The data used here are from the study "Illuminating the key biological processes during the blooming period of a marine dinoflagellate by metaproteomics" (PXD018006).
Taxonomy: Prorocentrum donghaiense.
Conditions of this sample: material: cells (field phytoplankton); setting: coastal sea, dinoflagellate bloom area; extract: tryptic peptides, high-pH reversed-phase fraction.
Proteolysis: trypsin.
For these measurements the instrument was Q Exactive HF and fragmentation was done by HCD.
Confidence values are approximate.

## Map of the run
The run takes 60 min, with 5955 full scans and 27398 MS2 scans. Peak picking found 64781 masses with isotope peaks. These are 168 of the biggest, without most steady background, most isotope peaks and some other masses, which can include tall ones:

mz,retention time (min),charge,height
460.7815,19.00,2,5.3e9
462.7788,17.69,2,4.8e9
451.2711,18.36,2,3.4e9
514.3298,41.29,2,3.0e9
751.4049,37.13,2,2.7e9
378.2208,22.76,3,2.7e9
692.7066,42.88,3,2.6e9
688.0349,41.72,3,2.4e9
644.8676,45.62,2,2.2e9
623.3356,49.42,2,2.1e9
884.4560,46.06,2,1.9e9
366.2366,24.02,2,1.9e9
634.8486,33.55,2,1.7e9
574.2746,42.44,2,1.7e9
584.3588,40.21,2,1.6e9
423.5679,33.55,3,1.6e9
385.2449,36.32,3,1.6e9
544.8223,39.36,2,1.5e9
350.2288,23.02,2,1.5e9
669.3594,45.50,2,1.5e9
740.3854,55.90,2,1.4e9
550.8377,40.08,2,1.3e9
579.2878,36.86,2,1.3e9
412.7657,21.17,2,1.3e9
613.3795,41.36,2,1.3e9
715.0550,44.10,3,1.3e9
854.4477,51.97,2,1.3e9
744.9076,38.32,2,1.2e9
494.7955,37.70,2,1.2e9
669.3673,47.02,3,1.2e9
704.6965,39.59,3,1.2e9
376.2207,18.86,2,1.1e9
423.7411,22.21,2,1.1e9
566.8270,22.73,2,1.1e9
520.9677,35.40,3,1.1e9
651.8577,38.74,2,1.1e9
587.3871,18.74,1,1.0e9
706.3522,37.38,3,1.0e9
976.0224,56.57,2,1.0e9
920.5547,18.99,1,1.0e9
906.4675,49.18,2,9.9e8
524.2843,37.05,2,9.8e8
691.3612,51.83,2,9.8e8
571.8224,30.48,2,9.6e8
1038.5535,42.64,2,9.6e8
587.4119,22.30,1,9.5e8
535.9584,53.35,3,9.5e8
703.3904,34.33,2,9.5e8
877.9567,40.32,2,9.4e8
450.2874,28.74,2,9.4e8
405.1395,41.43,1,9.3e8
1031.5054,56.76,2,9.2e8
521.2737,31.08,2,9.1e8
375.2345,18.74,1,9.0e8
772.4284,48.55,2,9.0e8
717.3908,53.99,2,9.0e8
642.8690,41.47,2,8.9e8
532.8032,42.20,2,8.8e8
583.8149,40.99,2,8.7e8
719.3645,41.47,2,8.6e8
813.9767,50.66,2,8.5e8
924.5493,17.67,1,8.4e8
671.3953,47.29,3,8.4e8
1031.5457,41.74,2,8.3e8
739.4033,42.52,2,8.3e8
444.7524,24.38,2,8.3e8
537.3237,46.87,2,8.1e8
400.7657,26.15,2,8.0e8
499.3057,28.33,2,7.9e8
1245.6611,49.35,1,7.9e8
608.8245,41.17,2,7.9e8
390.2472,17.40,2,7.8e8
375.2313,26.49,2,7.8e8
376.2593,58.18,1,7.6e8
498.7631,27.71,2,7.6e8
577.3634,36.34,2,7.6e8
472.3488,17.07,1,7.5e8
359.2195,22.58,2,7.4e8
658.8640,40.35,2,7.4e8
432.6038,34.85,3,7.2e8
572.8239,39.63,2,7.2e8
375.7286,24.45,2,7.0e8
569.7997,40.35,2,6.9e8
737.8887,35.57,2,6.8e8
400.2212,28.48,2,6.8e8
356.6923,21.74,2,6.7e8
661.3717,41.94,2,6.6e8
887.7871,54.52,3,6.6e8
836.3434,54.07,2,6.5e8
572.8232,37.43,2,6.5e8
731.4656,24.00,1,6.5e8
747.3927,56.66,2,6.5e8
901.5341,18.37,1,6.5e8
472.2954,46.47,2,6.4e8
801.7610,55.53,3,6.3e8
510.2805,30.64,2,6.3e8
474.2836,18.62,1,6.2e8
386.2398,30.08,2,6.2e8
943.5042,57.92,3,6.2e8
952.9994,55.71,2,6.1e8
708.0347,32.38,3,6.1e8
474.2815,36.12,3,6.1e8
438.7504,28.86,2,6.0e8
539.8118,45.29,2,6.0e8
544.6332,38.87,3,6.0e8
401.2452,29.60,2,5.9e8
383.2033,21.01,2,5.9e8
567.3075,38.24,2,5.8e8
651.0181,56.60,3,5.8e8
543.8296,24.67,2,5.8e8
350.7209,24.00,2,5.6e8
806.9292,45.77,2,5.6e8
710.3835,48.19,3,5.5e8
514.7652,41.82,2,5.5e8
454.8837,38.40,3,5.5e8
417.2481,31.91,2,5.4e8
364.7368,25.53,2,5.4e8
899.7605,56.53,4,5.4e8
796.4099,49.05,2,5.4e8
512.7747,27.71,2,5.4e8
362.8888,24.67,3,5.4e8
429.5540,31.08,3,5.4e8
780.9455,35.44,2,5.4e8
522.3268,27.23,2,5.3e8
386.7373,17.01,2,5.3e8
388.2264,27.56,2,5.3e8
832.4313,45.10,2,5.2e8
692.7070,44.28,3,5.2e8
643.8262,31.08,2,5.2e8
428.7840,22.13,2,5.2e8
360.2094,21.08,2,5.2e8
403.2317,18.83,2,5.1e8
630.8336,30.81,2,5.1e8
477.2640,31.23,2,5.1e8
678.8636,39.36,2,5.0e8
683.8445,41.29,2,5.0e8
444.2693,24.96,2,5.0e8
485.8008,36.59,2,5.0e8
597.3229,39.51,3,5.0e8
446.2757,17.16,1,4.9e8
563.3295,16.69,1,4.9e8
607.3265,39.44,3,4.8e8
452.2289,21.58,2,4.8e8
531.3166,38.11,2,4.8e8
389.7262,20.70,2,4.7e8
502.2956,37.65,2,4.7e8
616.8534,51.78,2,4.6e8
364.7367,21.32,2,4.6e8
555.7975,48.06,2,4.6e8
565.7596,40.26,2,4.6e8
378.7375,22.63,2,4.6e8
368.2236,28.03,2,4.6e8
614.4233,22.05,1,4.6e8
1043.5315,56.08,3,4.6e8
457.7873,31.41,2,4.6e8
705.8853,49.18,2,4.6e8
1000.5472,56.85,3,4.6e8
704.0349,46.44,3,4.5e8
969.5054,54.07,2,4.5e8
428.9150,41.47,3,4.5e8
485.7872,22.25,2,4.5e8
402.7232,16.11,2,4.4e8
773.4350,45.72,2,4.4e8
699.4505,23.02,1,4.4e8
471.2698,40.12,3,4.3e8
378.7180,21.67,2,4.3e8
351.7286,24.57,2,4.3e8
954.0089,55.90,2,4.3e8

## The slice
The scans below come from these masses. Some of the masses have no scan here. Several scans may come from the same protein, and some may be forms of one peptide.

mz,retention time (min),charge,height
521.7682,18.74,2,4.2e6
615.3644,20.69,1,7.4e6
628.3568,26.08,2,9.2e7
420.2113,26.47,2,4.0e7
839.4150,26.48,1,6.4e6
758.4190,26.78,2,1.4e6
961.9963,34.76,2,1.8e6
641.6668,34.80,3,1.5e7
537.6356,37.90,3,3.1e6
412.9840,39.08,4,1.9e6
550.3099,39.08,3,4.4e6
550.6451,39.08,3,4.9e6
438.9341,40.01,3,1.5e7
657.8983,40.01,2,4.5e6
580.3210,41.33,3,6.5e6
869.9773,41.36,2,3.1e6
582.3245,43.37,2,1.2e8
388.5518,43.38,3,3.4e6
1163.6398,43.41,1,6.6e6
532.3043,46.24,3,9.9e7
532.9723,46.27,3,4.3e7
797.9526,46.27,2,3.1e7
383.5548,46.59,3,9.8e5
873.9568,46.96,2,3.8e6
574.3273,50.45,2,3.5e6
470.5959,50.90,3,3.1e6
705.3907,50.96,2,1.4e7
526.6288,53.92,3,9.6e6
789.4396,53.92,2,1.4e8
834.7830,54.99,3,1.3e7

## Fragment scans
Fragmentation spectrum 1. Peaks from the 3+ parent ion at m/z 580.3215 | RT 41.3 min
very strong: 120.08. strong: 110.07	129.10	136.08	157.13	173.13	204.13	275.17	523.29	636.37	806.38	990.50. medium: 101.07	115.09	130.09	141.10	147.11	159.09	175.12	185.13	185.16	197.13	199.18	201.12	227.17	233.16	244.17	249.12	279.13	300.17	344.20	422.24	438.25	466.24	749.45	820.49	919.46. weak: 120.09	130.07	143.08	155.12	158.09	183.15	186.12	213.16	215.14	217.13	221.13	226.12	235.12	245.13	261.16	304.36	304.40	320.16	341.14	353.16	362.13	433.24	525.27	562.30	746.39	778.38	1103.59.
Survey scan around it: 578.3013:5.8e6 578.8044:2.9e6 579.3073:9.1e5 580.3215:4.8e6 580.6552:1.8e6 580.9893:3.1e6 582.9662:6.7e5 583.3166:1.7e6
Peak annotations: 147.11 [y1] | 204.13 [y2] | 275.17 [y3] | 422.24 [y4] | 523.29 [y5] | 636.37 [y6] | 749.45 [y7] | 820.49 [y8] | 201.12 [b2] | 466.24 [b4] | 806.38 [b8] | 919.46 [b9] | 990.50 [b10] | 1103.59 [b11] | 129.10 [y1-H2O] | 130.09 [y1-NH3] | 186.12 [y2-H2O] | 173.13 [a2] | 438.25 [a4] | 157.13 [int LA-CO] | 185.13 [int LA] | 197.13 [int LT-H2O] | 199.18 [int IL-CO] | 215.14 [int LT] | 221.13 [int TF-CO] | 227.17 [int IL] | 235.12 [int HP] | 249.12 [int TF] | 320.16 [int TFA] | 341.14 [int PGGE] | 353.16 [int SQH] | 433.24 [int LTFA] | 525.27 [int PGGELA] | 101.07 [Q immonium] | 110.07 [H immonium] | 120.08 [F immonium]
Peptide: LSQHPGGELAILTFAGK
Probability: 99%

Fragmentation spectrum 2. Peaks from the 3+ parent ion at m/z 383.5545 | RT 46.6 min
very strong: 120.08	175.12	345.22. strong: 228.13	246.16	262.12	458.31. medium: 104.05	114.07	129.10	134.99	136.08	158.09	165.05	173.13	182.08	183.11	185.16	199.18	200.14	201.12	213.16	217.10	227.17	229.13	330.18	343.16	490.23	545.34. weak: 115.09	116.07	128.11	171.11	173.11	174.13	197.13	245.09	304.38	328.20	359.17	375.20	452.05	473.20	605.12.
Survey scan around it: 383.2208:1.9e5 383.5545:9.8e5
Peak annotations: 175.12 [y1] | 246.16 [y2] | 345.22 [y3] | 458.31 [y4] | 545.34 [y5] | 262.12 [b2] | 375.20 [b3] | 490.23 [b4] | 158.09 [y1-NH3] | 229.13 [y2-NH3] | 328.20 [y3-NH3] | 245.09 [b2-NH3] | 473.20 [b4-NH3] | 171.11 [int VA] | 173.13 [int LS-CO] | 183.11 [int LS-H2O] | 185.16 [int LV-CO] | 200.14 [int NL-CO] | 201.12 [int LS] | 213.16 [int LV] | 228.13 [int NL] | 343.16 [int NLD] | 120.08 [F immonium]
Peptide: FNLDLSLVAR as its M+1 isotope
Probability: 99%

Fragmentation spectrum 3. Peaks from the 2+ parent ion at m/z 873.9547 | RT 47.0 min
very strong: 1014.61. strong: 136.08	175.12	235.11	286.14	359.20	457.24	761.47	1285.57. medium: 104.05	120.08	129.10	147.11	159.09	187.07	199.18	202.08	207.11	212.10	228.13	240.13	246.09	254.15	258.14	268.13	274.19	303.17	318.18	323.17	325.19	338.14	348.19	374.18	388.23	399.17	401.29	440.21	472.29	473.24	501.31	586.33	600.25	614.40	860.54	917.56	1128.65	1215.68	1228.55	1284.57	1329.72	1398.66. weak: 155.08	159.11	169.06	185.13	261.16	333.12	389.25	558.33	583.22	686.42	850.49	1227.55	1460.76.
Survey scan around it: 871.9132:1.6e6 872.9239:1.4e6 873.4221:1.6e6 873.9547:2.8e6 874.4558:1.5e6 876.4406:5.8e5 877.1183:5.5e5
Peak annotations: 175.12 [y1] | 274.19 [y2] | 388.23 [y3] | 501.31 [y4] | 614.40 [y5] | 761.47 [y6] | 860.54 [y7] | 917.56 [y8] | 1014.61 [y9] | 1128.65 [y10] | 1215.68 [y11] | 187.07 [b2] | 286.14 [b3] | 169.06 [b2-H2O] | 268.13 [b3-H2O] | 399.17 [b4-H2O] | 258.14 [a3] | 155.08 [int PG] | 202.08 [int SN] | 212.10 [int NP] | 228.13 [int IN] | 254.15 [int PGV] | 261.16 [int FL] | 104.05 [M immonium] | 120.08 [F immonium]
Peptide: EGVMDSNPGVFLINVR
Probability: 90%

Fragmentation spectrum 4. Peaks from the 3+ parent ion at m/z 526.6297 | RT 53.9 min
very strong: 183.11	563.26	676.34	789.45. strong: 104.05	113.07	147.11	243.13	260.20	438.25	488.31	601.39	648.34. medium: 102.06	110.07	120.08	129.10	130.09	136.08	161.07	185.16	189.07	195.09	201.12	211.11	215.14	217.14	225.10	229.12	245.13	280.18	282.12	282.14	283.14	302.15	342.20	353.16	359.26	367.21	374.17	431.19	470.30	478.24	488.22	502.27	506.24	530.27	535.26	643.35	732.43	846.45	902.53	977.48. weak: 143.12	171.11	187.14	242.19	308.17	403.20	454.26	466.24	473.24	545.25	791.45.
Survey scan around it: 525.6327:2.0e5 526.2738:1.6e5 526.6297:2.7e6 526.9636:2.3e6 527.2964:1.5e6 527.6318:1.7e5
Peak annotations: 147.11 [y1] | 260.20 [y2] | 359.26 [y3] | 488.31 [y4] | 601.39 [y5] | 732.43 [y6] | 789.45 [y7] | 902.53 [y8] | 211.11 [b2] | 282.14 [b3] | 506.24 [b5] | 563.26 [b6] | 676.34 [b7] | 846.45 [b9] | 977.48 [b10] | 129.10 [y1-H2O] | 130.09 [y1-NH3] | 242.19 [y2-H2O] | 470.30 [y4-H2O] | 488.22 [b5-H2O] | 545.25 [b6-H2O] | 183.11 [a2] | 478.24 [a5] | 535.26 [a6] | 648.34 [a7] | 143.12 [int VA-CO] | 161.07 [int GM-CO] | 171.11 [int VA] | 189.07 [int GM] | 195.09 [int HG] | 201.12 [int EV-CO] | 215.14 [int LE-CO] | 217.14 [int ML-CO] | 225.10 [int SH] | 229.12 [int EV] | 243.13 [int LE] | 245.13 [int ML] | 282.12 [int SHG] | 302.15 [int IGM] | 308.17 [int HGI] | 342.20 [int LEV] | 353.16 [int ASHG] | 374.17 [int MLE] | 431.19 [int GMLE] | 473.24 [int MLEV] | 102.06 [E immonium] | 104.05 [M immonium] | 110.07 [H immonium]
Peptide: [-17.0265]-QVASHGIIGMLEVIK
Probability: 99%

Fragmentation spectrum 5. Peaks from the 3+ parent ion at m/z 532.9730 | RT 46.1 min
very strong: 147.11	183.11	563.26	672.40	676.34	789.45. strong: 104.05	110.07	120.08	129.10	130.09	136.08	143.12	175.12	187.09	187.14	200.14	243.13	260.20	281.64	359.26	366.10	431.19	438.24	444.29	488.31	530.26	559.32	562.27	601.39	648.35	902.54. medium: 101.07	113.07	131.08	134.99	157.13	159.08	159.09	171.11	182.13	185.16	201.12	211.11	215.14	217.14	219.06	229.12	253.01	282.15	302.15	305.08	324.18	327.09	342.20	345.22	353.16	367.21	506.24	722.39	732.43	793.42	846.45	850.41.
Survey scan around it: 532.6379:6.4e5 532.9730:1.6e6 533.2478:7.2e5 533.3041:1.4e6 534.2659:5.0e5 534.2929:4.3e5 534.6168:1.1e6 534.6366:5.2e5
Peak annotations: 147.11 [y1] | 260.20 [y2] | 359.26 [y3] | 488.31 [y4] | 601.39 [y5] | 732.43 [y6] | 789.45 [y7] | 902.54 [y8] | 129.10 [y1-H2O] | 130.09 [y1-NH3] | 211.11 [b2-NH3] | 282.15 [b3-NH3] | 506.24 [b5-NH3] | 562.27 [b6-H2O] | 563.26 [b6-NH3] | 281.64 [b6-H2O²⁺] | 676.34 [b7-NH3] | 846.45 [b9-NH3] | 101.07 [a1] | 200.14 [a2] | 131.08 [int AS-CO] | 143.12 [int VA-CO] | 159.08 [int AS] | 171.11 [int VA] | 201.12 [int EV-CO] | 215.14 [int LE-CO] | 229.12 [int EV] | 243.13 [int LE] | 302.15 [int IGM] | 342.20 [int LEV] | 353.16 [int ASHG] | 431.19 [int GMLE] | 104.05 [M immonium] | 110.07 [H immonium]
Peptide: QVASHGIIGMLEVIK as its M+2 isotope
Probability: 90%
Competing matches: Q[+0.9840]VASHGIIGMLEVIK as its M+1 isotope (5%)
Deamidation and a 13C precursor both add about 1 Da.

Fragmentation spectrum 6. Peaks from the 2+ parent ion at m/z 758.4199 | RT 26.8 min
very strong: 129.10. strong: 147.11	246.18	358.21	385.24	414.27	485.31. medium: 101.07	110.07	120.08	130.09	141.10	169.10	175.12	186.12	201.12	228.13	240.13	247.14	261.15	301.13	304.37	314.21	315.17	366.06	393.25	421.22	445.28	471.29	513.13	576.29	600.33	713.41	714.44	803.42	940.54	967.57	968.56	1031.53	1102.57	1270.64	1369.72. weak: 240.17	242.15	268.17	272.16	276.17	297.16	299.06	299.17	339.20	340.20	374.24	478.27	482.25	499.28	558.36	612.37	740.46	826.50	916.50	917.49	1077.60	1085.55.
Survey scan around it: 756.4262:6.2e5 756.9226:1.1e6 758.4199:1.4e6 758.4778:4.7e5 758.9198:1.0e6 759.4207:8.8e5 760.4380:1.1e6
Peak annotations: none
Peptide: not identified

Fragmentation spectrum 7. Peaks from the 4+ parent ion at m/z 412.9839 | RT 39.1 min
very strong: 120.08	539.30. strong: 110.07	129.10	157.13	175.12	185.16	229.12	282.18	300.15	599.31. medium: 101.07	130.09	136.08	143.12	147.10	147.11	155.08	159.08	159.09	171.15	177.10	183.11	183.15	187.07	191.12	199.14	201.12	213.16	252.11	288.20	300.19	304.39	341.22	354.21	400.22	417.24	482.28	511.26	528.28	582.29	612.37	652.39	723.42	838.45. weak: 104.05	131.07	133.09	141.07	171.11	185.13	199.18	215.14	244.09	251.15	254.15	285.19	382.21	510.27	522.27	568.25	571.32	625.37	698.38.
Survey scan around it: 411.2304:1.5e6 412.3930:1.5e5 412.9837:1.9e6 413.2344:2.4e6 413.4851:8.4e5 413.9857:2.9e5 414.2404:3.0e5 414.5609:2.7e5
Peak annotations: 175.12 [y1] | 288.20 [y2] | 482.28 [y4] | 539.30 [y5] | 652.39 [y6] | 723.42 [y7] | 838.45 [y8] | 417.24 [y12³⁺] | 285.19 [b3] | 400.22 [b4] | 528.28 [b5] | 599.31 [b6] | 698.38 [b7] | 522.27 [y5-NH3] | 382.21 [b4-H2O] | 510.27 [b5-H2O] | 511.26 [b5-NH3] | 582.29 [b6-NH3] | 571.32 [a6] | 252.11 [int GGH] | 300.15 [int LDA] | 101.07 [Q immonium] | 110.07 [H immonium]
Peptide: KGVDQAVLDAIGGHIR
Probability: 99%

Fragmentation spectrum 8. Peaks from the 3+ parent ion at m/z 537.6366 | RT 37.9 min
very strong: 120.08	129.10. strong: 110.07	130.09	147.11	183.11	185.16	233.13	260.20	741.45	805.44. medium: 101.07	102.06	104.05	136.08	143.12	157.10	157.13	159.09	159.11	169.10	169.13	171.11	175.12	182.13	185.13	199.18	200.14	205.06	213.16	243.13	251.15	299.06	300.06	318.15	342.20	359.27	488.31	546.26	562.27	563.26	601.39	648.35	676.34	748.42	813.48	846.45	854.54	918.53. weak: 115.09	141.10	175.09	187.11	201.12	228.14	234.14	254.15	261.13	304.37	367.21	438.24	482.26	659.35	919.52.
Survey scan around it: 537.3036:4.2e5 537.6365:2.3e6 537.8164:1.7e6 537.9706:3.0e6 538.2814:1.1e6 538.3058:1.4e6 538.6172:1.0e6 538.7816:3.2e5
Against scan 4, this peptide measures about 33.02 Da heavier. The peaks in common include scan 4's y1, y2, y3, y4 and y5.
Peak annotations: 147.11 [y1] | 260.20 [y2] | 359.27 [y3] | 488.31 [y4] | 601.39 [y5] | 748.42 [y6] | 805.44 [y7] | 918.53 [y8] | 438.24 [y12³⁺] | 228.14 [b2] | 676.34 [b13²⁺] | 129.10 [y1-H2O] | 130.09 [y1-NH3] | 741.45 [y7-CH4SO] | 854.54 [y8-CH4SO] | 648.35 [y12-NH3²⁺] | 562.27 [b6-H2O] | 563.26 [b6-NH3] | 846.45 [b9-NH3] | 101.07 [a1] | 200.14 [a2] | 318.15 [int IGM[+15.9949]] | 342.20 [int LEV] | 102.06 [E immonium] | 104.05 [M immonium] | 110.07 [H immonium]
Peptide: QVASHGIIGM[+15.9949]LEVIK
Probability: 99%

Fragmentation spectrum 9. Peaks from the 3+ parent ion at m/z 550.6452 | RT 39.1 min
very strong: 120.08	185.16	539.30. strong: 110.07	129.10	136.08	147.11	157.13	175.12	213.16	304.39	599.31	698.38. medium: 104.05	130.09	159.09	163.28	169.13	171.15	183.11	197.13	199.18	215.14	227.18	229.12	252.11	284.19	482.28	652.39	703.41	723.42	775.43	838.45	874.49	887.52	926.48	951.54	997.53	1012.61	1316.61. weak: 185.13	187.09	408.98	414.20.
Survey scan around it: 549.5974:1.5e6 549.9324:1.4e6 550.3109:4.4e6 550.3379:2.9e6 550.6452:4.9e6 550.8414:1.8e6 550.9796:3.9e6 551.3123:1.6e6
Peak annotations: 175.12 [y1] | 482.28 [y4] | 539.30 [y5] | 652.39 [y6] | 723.42 [y7] | 838.45 [y8] | 951.54 [y9] | 599.31 [b6] | 698.38 [b7] | 926.48 [b9] | 997.53 [b10] | 252.11 [int GGH] | 284.19 [int AVL] | 414.20 [int VDQA] | 110.07 [H immonium]
Peptide: KGVDQAVLDAIGGHIR as its M+1 isotope
Probability: 99%

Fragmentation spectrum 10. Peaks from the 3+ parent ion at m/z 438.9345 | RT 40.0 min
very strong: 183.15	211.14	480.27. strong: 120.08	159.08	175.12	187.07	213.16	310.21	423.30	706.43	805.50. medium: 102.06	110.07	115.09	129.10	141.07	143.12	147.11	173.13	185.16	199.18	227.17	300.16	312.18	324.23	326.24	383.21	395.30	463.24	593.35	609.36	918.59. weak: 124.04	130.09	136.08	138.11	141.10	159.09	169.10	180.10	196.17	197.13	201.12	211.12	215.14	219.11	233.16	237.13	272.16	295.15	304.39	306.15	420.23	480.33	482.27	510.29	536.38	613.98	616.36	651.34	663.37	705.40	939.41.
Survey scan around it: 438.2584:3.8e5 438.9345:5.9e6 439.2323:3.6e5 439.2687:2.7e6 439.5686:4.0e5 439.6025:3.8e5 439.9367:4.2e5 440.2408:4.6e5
Peak annotations: 175.12 [y1] | 312.18 [y2] | 383.21 [y3] | 480.27 [y4] | 593.35 [y5] | 706.43 [y6] | 805.50 [y7] | 918.59 [y8] | 187.07 [b2] | 300.16 [b3] | 510.29 [b5] | 609.36 [b6] | 295.15 [y2-NH3] | 463.24 [y4-NH3] | 159.08 [a2] | 272.16 [a3] | 141.10 [int PA-CO] | 169.10 [int PA] | 183.15 [int IP-CO] | 185.16 [int LV-CO] | 199.18 [int LI-CO] | 211.14 [int IP] | 213.16 [int LV] | 227.17 [int LI] | 306.15 [int PAH] | 310.21 [int PLV] | 324.23 [int IPL] | 326.24 [int LVL] | 423.30 [int IPLV] | 536.38 [int PLVLI] | 102.06 [E immonium] | 110.07 [H immonium]
Peptide: GEIPLVLIPAHR
Probability: 99%

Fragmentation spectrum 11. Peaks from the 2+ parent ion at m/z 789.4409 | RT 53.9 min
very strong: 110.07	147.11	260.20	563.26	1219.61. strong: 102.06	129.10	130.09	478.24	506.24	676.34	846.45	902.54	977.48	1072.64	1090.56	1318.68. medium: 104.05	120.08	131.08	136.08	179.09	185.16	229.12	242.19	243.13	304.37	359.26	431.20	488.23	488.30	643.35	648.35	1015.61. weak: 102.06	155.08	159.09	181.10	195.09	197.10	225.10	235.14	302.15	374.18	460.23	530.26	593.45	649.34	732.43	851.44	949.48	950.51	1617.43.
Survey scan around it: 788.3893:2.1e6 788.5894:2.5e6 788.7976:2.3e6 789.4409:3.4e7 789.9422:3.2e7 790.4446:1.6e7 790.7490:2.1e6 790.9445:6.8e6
Same neutral mass as scan 4, in a different charge state and at about the same time. The peaks in common include that scan's b9, b10, y1, y2, y3, y4, y6 and y8.
Peak annotations: 147.11 [y1] | 260.20 [y2] | 359.26 [y3] | 488.30 [y4] | 732.43 [y6] | 902.54 [y8] | 1015.61 [y9] | 1072.64 [y10] | 506.24 [b5] | 563.26 [b6] | 676.34 [b7] | 846.45 [b9] | 977.48 [b10] | 1090.56 [b11] | 1219.61 [b12] | 1318.68 [b13] | 129.10 [y1-H2O] | 130.09 [y1-NH3] | 242.19 [y2-H2O] | 488.23 [b5-H2O] | 478.24 [a5] | 648.35 [a7] | 949.48 [a10] | 197.10 [int SH-CO] | 225.10 [int SH] | 229.12 [int EV] | 243.13 [int LE] | 302.15 [int IGM] | 431.20 [int GMLE] | 102.06 [E immonium] | 104.05 [M immonium] | 110.07 [H immonium]
Peptide: [-17.0265]-QVASHGIIGMLEVIK
Probability: 99%

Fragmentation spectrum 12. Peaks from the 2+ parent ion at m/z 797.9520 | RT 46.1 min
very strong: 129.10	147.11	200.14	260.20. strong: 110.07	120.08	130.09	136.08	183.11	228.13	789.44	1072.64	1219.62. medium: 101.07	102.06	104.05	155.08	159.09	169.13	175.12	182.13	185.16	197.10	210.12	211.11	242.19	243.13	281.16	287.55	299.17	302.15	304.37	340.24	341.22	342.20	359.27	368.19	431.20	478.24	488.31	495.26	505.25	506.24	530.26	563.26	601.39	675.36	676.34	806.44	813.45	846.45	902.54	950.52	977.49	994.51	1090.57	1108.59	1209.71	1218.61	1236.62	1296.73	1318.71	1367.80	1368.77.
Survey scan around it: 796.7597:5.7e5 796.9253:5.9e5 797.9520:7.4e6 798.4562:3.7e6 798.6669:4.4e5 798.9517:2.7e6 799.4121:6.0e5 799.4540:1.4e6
Relative to scan 8, this peptide measures about 16.00 Da lighter. Shared peaks include that scan's b2, y1, y2, y3, y4 and y5. Moved by the same mass: that scan's y7 to 789.44, y8 to 902.54.
Peak annotations: 147.11 [y1] | 260.20 [y2] | 359.27 [y3] | 488.31 [y4] | 601.39 [y5] | 789.44 [y7] | 902.54 [y8] | 1072.64 [y10] | 1209.71 [y11] | 1296.73 [y12] | 1367.80 [y13] | 228.13 [b2] | 299.17 [b3] | 806.44 [b8] | 994.51 [b10] | 1236.62 [b12] | 129.10 [y1-H2O] | 130.09 [y1-NH3] | 242.19 [y2-H2O] | 210.12 [b2-H2O] | 211.11 [b2-NH3] | 281.16 [b3-H2O] | 368.19 [b4-H2O] | 505.25 [b5-H2O] | 506.24 [b5-NH3] | 563.26 [b6-NH3] | 675.36 [b7-H2O] | 676.34 [b7-NH3] | 846.45 [b9-NH3] | 977.49 [b10-NH3] | 1090.57 [b11-NH3] | 1218.61 [b12-H2O] | 1219.62 [b12-NH3] | 101.07 [a1] | 200.14 [a2] | 243.13 [int LE] | 302.15 [int IGM] | 342.20 [int LEV] | 102.06 [E immonium] | 104.05 [M immonium] | 110.07 [H immonium]
Peptide: QVASHGIIGMLEVIK
Probability: 99%

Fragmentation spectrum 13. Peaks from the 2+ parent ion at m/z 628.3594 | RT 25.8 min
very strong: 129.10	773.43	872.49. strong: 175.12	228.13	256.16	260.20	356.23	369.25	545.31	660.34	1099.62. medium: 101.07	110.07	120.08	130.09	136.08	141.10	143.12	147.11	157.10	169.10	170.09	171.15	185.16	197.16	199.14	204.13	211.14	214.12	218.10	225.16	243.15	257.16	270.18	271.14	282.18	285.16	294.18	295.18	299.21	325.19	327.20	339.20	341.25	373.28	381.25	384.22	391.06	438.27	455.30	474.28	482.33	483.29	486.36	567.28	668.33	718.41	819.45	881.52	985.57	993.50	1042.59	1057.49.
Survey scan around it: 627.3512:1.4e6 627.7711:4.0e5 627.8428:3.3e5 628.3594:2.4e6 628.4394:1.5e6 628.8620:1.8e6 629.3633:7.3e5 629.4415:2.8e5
Peak annotations: 175.12 [y1] | 474.28 [y4] | 545.31 [y5] | 660.34 [y6] | 773.43 [y7] | 872.49 [y8] | 985.57 [y9] | 1042.59 [y10] | 1099.62 [y11] | 157.10 [b2] | 214.12 [b3] | 271.14 [b4] | 384.22 [b5] | 483.29 [b6] | 129.10 [a2] | 243.15 [a4] | 356.23 [a5] | 455.30 [a6] | 228.13 [int GGL] | 270.18 [int GLV] | 327.20 [int VGGL]
Peptide: GVGGLVLDANGKR
Probability: 99%

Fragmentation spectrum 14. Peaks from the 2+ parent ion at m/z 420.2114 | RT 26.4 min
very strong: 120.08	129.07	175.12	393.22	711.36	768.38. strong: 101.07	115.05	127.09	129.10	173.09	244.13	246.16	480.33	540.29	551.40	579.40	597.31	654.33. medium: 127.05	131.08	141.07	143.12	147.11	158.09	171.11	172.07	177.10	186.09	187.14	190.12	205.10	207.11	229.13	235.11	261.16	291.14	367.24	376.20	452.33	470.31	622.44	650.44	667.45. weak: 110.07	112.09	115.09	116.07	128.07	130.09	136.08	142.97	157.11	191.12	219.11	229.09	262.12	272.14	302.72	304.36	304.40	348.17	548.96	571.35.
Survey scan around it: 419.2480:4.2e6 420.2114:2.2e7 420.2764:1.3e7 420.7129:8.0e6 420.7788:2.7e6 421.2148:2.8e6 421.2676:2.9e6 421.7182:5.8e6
Peak annotations: 175.12 [y1] | 246.16 [y2] | 393.22 [y3] | 540.29 [y4] | 597.31 [y5] | 654.33 [y6] | 711.36 [y7] | 768.38 [y8] | 129.07 [b2] | 186.09 [b3] | 157.11 [y1-H2O] | 229.13 [y2-NH3] | 376.20 [y3-NH3] | 101.07 [a2] | 158.09 [a3] | 115.05 [int GG] | 172.07 [int GGG] | 177.10 [int GF-CO] | 191.12 [int FA-CO] | 205.10 [int GF] | 219.11 [int FA] | 229.09 [int GGGG] | 262.12 [int GGF] | 112.09 [R-NH3 immonium] | 120.08 [F immonium]
Peptide: AGGGGFFAR
Probability: 99%

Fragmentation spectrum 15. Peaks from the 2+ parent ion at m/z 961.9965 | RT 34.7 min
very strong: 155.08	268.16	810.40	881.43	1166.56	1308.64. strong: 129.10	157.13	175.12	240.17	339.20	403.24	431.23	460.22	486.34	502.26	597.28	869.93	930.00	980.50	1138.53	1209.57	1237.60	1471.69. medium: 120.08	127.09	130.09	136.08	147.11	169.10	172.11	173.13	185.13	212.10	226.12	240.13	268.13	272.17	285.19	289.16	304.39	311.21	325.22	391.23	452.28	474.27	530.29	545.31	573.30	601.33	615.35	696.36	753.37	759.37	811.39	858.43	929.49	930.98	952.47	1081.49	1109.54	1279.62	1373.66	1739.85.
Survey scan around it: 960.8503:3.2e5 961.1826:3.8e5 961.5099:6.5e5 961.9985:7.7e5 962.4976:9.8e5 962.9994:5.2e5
Peak annotations: 175.12 [y1] | 289.16 [y2] | 460.22 [y4] | 597.28 [y5] | 696.36 [y6] | 753.37 [y7] | 810.40 [y8] | 881.43 [y9] | 980.50 [y10] | 1109.54 [y11] | 1166.56 [y12] | 1237.60 [y13] | 1308.64 [y14] | 1471.69 [y15] | 869.93 [y18²⁺] | 185.13 [b2] | 339.20 [b4] | 452.28 [b5] | 615.35 [b6] | 157.13 [a2] | 311.21 [a4] | 127.09 [int PG-CO] | 155.08 [int PG] | 268.16 [int IPG] | 431.23 [int PGLY] | 502.26 [int PGLYA] | 573.30 [int PGLYAA] | 136.08 [Y immonium]
Peptide: AIPGLYAAGEVAGGVHGNNR
Probability: 99%

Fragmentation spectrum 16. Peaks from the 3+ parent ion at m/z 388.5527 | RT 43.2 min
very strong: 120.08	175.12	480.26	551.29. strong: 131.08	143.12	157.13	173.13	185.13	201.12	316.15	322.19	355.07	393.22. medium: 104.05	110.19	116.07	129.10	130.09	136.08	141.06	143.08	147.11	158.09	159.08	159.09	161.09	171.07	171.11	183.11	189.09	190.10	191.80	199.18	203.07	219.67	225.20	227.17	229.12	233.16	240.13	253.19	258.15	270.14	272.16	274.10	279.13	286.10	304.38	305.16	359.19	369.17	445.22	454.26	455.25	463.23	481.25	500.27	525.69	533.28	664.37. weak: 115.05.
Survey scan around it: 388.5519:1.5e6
Peak annotations: 175.12 [y1] | 322.19 [y2] | 393.22 [y3] | 480.26 [y4] | 551.29 [y5] | 664.37 [y6] | 185.13 [b2] | 272.16 [b3] | 500.27 [b5] | 158.09 [y1-NH3] | 305.16 [y2-NH3] | 463.23 [y4-NH3] | 533.28 [y5-H2O] | 481.25 [y9-H2O²⁺] | 369.17 [b4-H2O] | 157.13 [a2] | 131.08 [int AS-CO] | 141.06 [int AS-H2O] | 159.08 [int AS] | 199.18 [int LL-CO] | 201.12 [int DL-CO] | 203.07 [int SD] | 227.17 [int LL] | 229.12 [int DL] | 274.10 [int ASD] | 316.15 [int SDL] | 120.08 [F immonium]
Peptide: LASDLLASAFR
Probability: 99%

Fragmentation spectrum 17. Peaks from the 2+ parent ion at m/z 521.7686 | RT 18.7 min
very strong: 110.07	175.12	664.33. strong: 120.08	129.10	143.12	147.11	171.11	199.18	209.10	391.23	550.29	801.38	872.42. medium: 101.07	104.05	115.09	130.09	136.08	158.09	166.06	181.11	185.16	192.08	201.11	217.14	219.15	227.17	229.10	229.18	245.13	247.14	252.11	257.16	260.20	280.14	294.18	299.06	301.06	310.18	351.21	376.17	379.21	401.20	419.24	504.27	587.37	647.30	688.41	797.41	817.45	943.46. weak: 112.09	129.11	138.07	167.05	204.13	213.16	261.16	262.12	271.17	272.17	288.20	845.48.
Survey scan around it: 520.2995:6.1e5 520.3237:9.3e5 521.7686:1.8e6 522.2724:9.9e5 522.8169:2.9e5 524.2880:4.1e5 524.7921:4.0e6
Peak annotations: 175.12 [y1] | 288.20 [y2] | 419.24 [y3] | 550.29 [y4] | 664.33 [y5] | 801.38 [y6] | 401.20 [y6²⁺] | 872.42 [y7] | 943.46 [y8] | 171.11 [b2] | 379.21 [b4] | 158.09 [y1-NH3] | 271.17 [y2-NH3] | 647.30 [y5-NH3] | 143.12 [a2] | 351.21 [a4] | 181.11 [int AH-CO] | 209.10 [int AH] | 252.11 [int HN] | 280.14 [int AAH] | 376.17 [int MMI] | 104.05 [M immonium] | 110.07 [H immonium] | 112.09 [R-NH3 immonium] | 129.11 [R immonium]
Peptide: VAAHNMMIR
Probability: 99%

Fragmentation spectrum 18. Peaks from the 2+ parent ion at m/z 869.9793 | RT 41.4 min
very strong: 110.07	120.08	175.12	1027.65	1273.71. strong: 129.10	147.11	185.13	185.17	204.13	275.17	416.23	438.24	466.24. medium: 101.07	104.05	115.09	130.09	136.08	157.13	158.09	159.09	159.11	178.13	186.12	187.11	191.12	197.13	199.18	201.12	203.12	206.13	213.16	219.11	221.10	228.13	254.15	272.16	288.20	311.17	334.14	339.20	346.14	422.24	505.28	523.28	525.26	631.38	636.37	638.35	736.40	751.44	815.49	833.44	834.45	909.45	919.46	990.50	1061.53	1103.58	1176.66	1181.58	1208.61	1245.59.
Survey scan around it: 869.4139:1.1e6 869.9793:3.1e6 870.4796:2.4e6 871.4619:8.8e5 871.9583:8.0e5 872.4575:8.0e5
The same neutral mass as scan 1, at another charge and at about the same time. The peaks in common include scan 1's b10, b11, y1, y2, y3, y4, y5 and y6.
Peak annotations: 147.11 [y1] | 204.13 [y2] | 275.17 [y3] | 422.24 [y4] | 523.28 [y5] | 636.37 [y6] | 1176.66 [y12] | 1273.71 [y13] | 201.12 [b2] | 466.24 [b4] | 919.46 [b9] | 990.50 [b10] | 1103.58 [b11] | 129.10 [y1-H2O] | 130.09 [y1-NH3] | 186.12 [y2-H2O] | 187.11 [y2-NH3] | 505.28 [y5-H2O] | 311.17 [b3-H2O] | 438.24 [a4] | 157.13 [int LA-CO] | 185.13 [int LA] | 191.12 [int FA-CO] | 219.11 [int FA] | 525.26 [int PGGELA] | 101.07 [Q immonium] | 110.07 [H immonium] | 120.08 [F immonium]
Peptide: LSQHPGGELAILTFAGK
Probability: 99%

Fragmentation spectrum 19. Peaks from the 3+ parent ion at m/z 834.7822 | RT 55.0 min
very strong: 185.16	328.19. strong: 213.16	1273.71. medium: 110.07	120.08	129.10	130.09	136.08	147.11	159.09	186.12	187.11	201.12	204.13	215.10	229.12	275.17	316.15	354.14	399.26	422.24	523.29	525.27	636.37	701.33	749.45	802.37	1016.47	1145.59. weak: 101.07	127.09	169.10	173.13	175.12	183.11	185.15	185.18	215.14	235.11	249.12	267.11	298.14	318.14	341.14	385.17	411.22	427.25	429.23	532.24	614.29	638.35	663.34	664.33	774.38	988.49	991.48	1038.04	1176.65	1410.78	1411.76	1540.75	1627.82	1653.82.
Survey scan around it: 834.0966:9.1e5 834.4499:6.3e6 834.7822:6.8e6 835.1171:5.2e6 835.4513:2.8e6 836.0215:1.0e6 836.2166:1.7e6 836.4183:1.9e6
Peak annotations: 147.11 [y1] | 204.13 [y2] | 275.17 [y3] | 422.24 [y4] | 523.29 [y5] | 636.37 [y6] | 749.45 [y7] | 1176.65 [y12] | 1273.71 [y13] | 1410.78 [y14] | 1038.04 [y20²⁺] | 213.16 [b2] | 328.19 [b3] | 427.25 [b4] | 663.34 [b12²⁺] | 129.10 [y1-H2O] | 130.09 [y1-NH3] | 186.12 [y2-H2O] | 187.11 [y2-NH3] | 185.16 [a2] | 399.26 [a4] | 173.13 [int VT-CO] | 183.11 [int VT-H2O] | 201.12 [int VT] | 215.10 [int DV] | 215.14 [int LT] | 229.12 [int LD] | 249.12 [int TF] | 267.11 [int Q[+0.9840]H] | 298.14 [int DVT-H2O] | 316.15 [int DVT] | 341.14 [int PGGE] | 354.14 [int SQ[+0.9840]H] | 429.23 [int LDVT] | 525.27 [int PGGELA] | 110.07 [H immonium] | 120.08 [F immonium]
Peptide: VLDVTSFLSQ[+0.9840]HPGGELAILTFAGK as its M+1 isotope
Probability: 90%

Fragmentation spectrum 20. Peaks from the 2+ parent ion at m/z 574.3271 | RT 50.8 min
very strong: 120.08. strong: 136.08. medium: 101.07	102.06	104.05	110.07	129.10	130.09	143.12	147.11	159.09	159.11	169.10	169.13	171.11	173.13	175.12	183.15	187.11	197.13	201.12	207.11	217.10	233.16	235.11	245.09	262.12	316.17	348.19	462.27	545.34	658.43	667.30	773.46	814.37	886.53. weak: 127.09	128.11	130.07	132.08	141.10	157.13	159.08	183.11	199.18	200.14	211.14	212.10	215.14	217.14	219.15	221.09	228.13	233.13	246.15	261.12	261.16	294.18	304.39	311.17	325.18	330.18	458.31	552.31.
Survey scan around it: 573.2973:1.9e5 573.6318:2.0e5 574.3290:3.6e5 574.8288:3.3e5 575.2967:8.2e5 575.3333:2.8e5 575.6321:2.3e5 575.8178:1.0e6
Peak annotations: 175.12 [y1] | 246.15 [y2] | 458.31 [y4] | 545.34 [y5] | 658.43 [y6] | 773.46 [y7] | 886.53 [y8] | 262.12 [b2] | 245.09 [b2-NH3] | 120.08 [F immonium]
Peptide: FNLDLSLVAR
Probability: 99%

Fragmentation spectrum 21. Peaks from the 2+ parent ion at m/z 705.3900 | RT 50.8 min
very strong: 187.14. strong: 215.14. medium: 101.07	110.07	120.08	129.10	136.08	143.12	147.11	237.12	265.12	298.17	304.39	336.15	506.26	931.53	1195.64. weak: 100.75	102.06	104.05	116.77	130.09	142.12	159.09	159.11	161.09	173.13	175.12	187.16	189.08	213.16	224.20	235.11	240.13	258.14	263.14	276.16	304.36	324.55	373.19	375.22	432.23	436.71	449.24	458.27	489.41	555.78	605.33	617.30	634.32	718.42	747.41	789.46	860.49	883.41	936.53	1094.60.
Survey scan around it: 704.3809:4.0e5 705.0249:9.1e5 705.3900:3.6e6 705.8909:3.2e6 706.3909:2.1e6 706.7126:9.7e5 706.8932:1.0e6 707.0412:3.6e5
Peak annotations: 147.11 [y1] | 276.16 [y2] | 375.22 [y3] | 506.26 [y4] | 634.32 [y5] | 747.41 [y6] | 860.49 [y7] | 931.53 [y8] | 1094.60 [y9] | 1195.64 [y10] | 215.14 [b2] | 129.10 [y1-H2O] | 130.09 [y1-NH3] | 258.14 [y2-H2O] | 617.30 [y5-NH3] | 298.17 [b3-H2O] | 187.14 [a2] | 235.11 [int YA] | 237.12 [int TY-CO] | 265.12 [int TY] | 336.15 [int TYA] | 373.19 [int IQM] | 449.24 [int ITYA] | 101.07 [Q immonium] | 102.06 [E immonium] | 104.05 [M immonium] | 136.08 [Y immonium]
Peptide: TITYALIQMVEK
Probability: 99%

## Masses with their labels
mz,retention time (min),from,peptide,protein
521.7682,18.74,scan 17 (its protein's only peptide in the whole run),VAAHNMMIR,PROP1-like PPR domain-containing protein (A0ABN9QXZ1) (rests on one peptide)
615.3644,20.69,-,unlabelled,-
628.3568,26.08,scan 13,GVGGLVLDANGKR,Cytochrome b5 heme-binding domain-containing protein (A0ABN9PSL7)
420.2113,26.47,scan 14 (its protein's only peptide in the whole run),AGGGGFFAR,Uncharacterized protein (A0ABN9UBM1) (rests on one peptide)
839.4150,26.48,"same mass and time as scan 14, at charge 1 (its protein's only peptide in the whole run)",AGGGGFFAR,Uncharacterized protein (A0ABN9UBM1) (rests on one peptide)
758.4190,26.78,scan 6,unlabelled,-
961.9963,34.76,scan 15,AIPGLYAAGEVAGGVHGNNR,Cytochrome b5 heme-binding domain-containing protein (A0ABN9PSL7)
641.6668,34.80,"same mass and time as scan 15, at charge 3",AIPGLYAAGEVAGGVHGNNR,Cytochrome b5 heme-binding domain-containing protein (A0ABN9PSL7)
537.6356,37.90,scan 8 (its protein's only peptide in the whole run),QVASHGIIGM[+15.9949]LEVIK,Uncharacterized protein (A0ABN9VMJ2) (rests on one peptide)
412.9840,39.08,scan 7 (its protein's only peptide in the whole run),KGVDQAVLDAIGGHIR,P-type Ca(2+) transporter (A0ABN9SUV8) (rests on one peptide)
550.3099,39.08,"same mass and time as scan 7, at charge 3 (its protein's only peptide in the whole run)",KGVDQAVLDAIGGHIR,P-type Ca(2+) transporter (A0ABN9SUV8) (rests on one peptide)
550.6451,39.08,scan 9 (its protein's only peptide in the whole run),KGVDQAVLDAIGGHIR as its M+1 isotope,P-type Ca(2+) transporter (A0ABN9SUV8) (rests on one peptide)
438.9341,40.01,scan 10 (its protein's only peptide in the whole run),GEIPLVLIPAHR,Band 7 domain-containing protein (A0ABN9TWQ7) (rests on one peptide)
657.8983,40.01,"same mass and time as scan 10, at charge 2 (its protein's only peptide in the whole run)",GEIPLVLIPAHR,Band 7 domain-containing protein (A0ABN9TWQ7) (rests on one peptide)
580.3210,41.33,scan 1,LSQHPGGELAILTFAGK,Cytochrome b5 heme-binding domain-containing protein (A0ABN9PSL7)
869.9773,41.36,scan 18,LSQHPGGELAILTFAGK,Cytochrome b5 heme-binding domain-containing protein (A0ABN9PSL7)
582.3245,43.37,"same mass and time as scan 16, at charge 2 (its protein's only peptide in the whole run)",LASDLLASAFR,Uncharacterized protein (A0ABN9RKE2) (rests on one peptide)
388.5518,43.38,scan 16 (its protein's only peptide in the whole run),LASDLLASAFR,Uncharacterized protein (A0ABN9RKE2) (rests on one peptide)
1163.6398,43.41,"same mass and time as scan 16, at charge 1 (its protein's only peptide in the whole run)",LASDLLASAFR,Uncharacterized protein (A0ABN9RKE2) (rests on one peptide)
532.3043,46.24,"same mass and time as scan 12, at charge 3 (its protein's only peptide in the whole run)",QVASHGIIGMLEVIK,Uncharacterized protein (A0ABN9VMJ2) (rests on one peptide)
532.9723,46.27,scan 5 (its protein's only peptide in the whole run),QVASHGIIGMLEVIK as its M+2 isotope,Uncharacterized protein (A0ABN9VMJ2) (rests on one peptide)
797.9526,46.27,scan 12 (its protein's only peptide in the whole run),QVASHGIIGMLEVIK,Uncharacterized protein (A0ABN9VMJ2) (rests on one peptide)
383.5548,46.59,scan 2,FNLDLSLVAR as its M+1 isotope,Cytochrome b5 heme-binding domain-containing protein (A0ABN9PSL7)
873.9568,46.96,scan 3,EGVMDSNPGVFLINVR,Cytochrome b5 heme-binding domain-containing protein (A0ABN9PSL7)
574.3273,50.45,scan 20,FNLDLSLVAR,Cytochrome b5 heme-binding domain-containing protein (A0ABN9PSL7)
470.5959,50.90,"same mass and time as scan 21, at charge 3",TITYALIQMVEK,Cytochrome b5 heme-binding domain-containing protein (A0ABN9PSL7)
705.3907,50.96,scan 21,TITYALIQMVEK,Cytochrome b5 heme-binding domain-containing protein (A0ABN9PSL7)
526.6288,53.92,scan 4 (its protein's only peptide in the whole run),[-17.0265]-QVASHGIIGMLEVIK,Uncharacterized protein (A0ABN9VMJ2) (rests on one peptide)
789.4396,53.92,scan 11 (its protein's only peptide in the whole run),[-17.0265]-QVASHGIIGMLEVIK,Uncharacterized protein (A0ABN9VMJ2) (rests on one peptide)
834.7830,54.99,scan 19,VLDVTSFLSQ[+0.9840]HPGGELAILTFAGK as its M+1 isotope,Cytochrome b5 heme-binding domain-containing protein (A0ABN9PSL7)

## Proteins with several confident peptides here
- Scans 1, 2, 3, 13, 15, 18, 19, 20 and 21: 7 peptides of Cytochrome b5 heme-binding domain-containing protein (PCOR1329_LOCUS5604, A0ABN9PSL7, Prorocentrum cordatum). These scans cover residues 106-115, 135-146, 273-285, 443-462, 573-596 and 882-897 of its 1177 residues.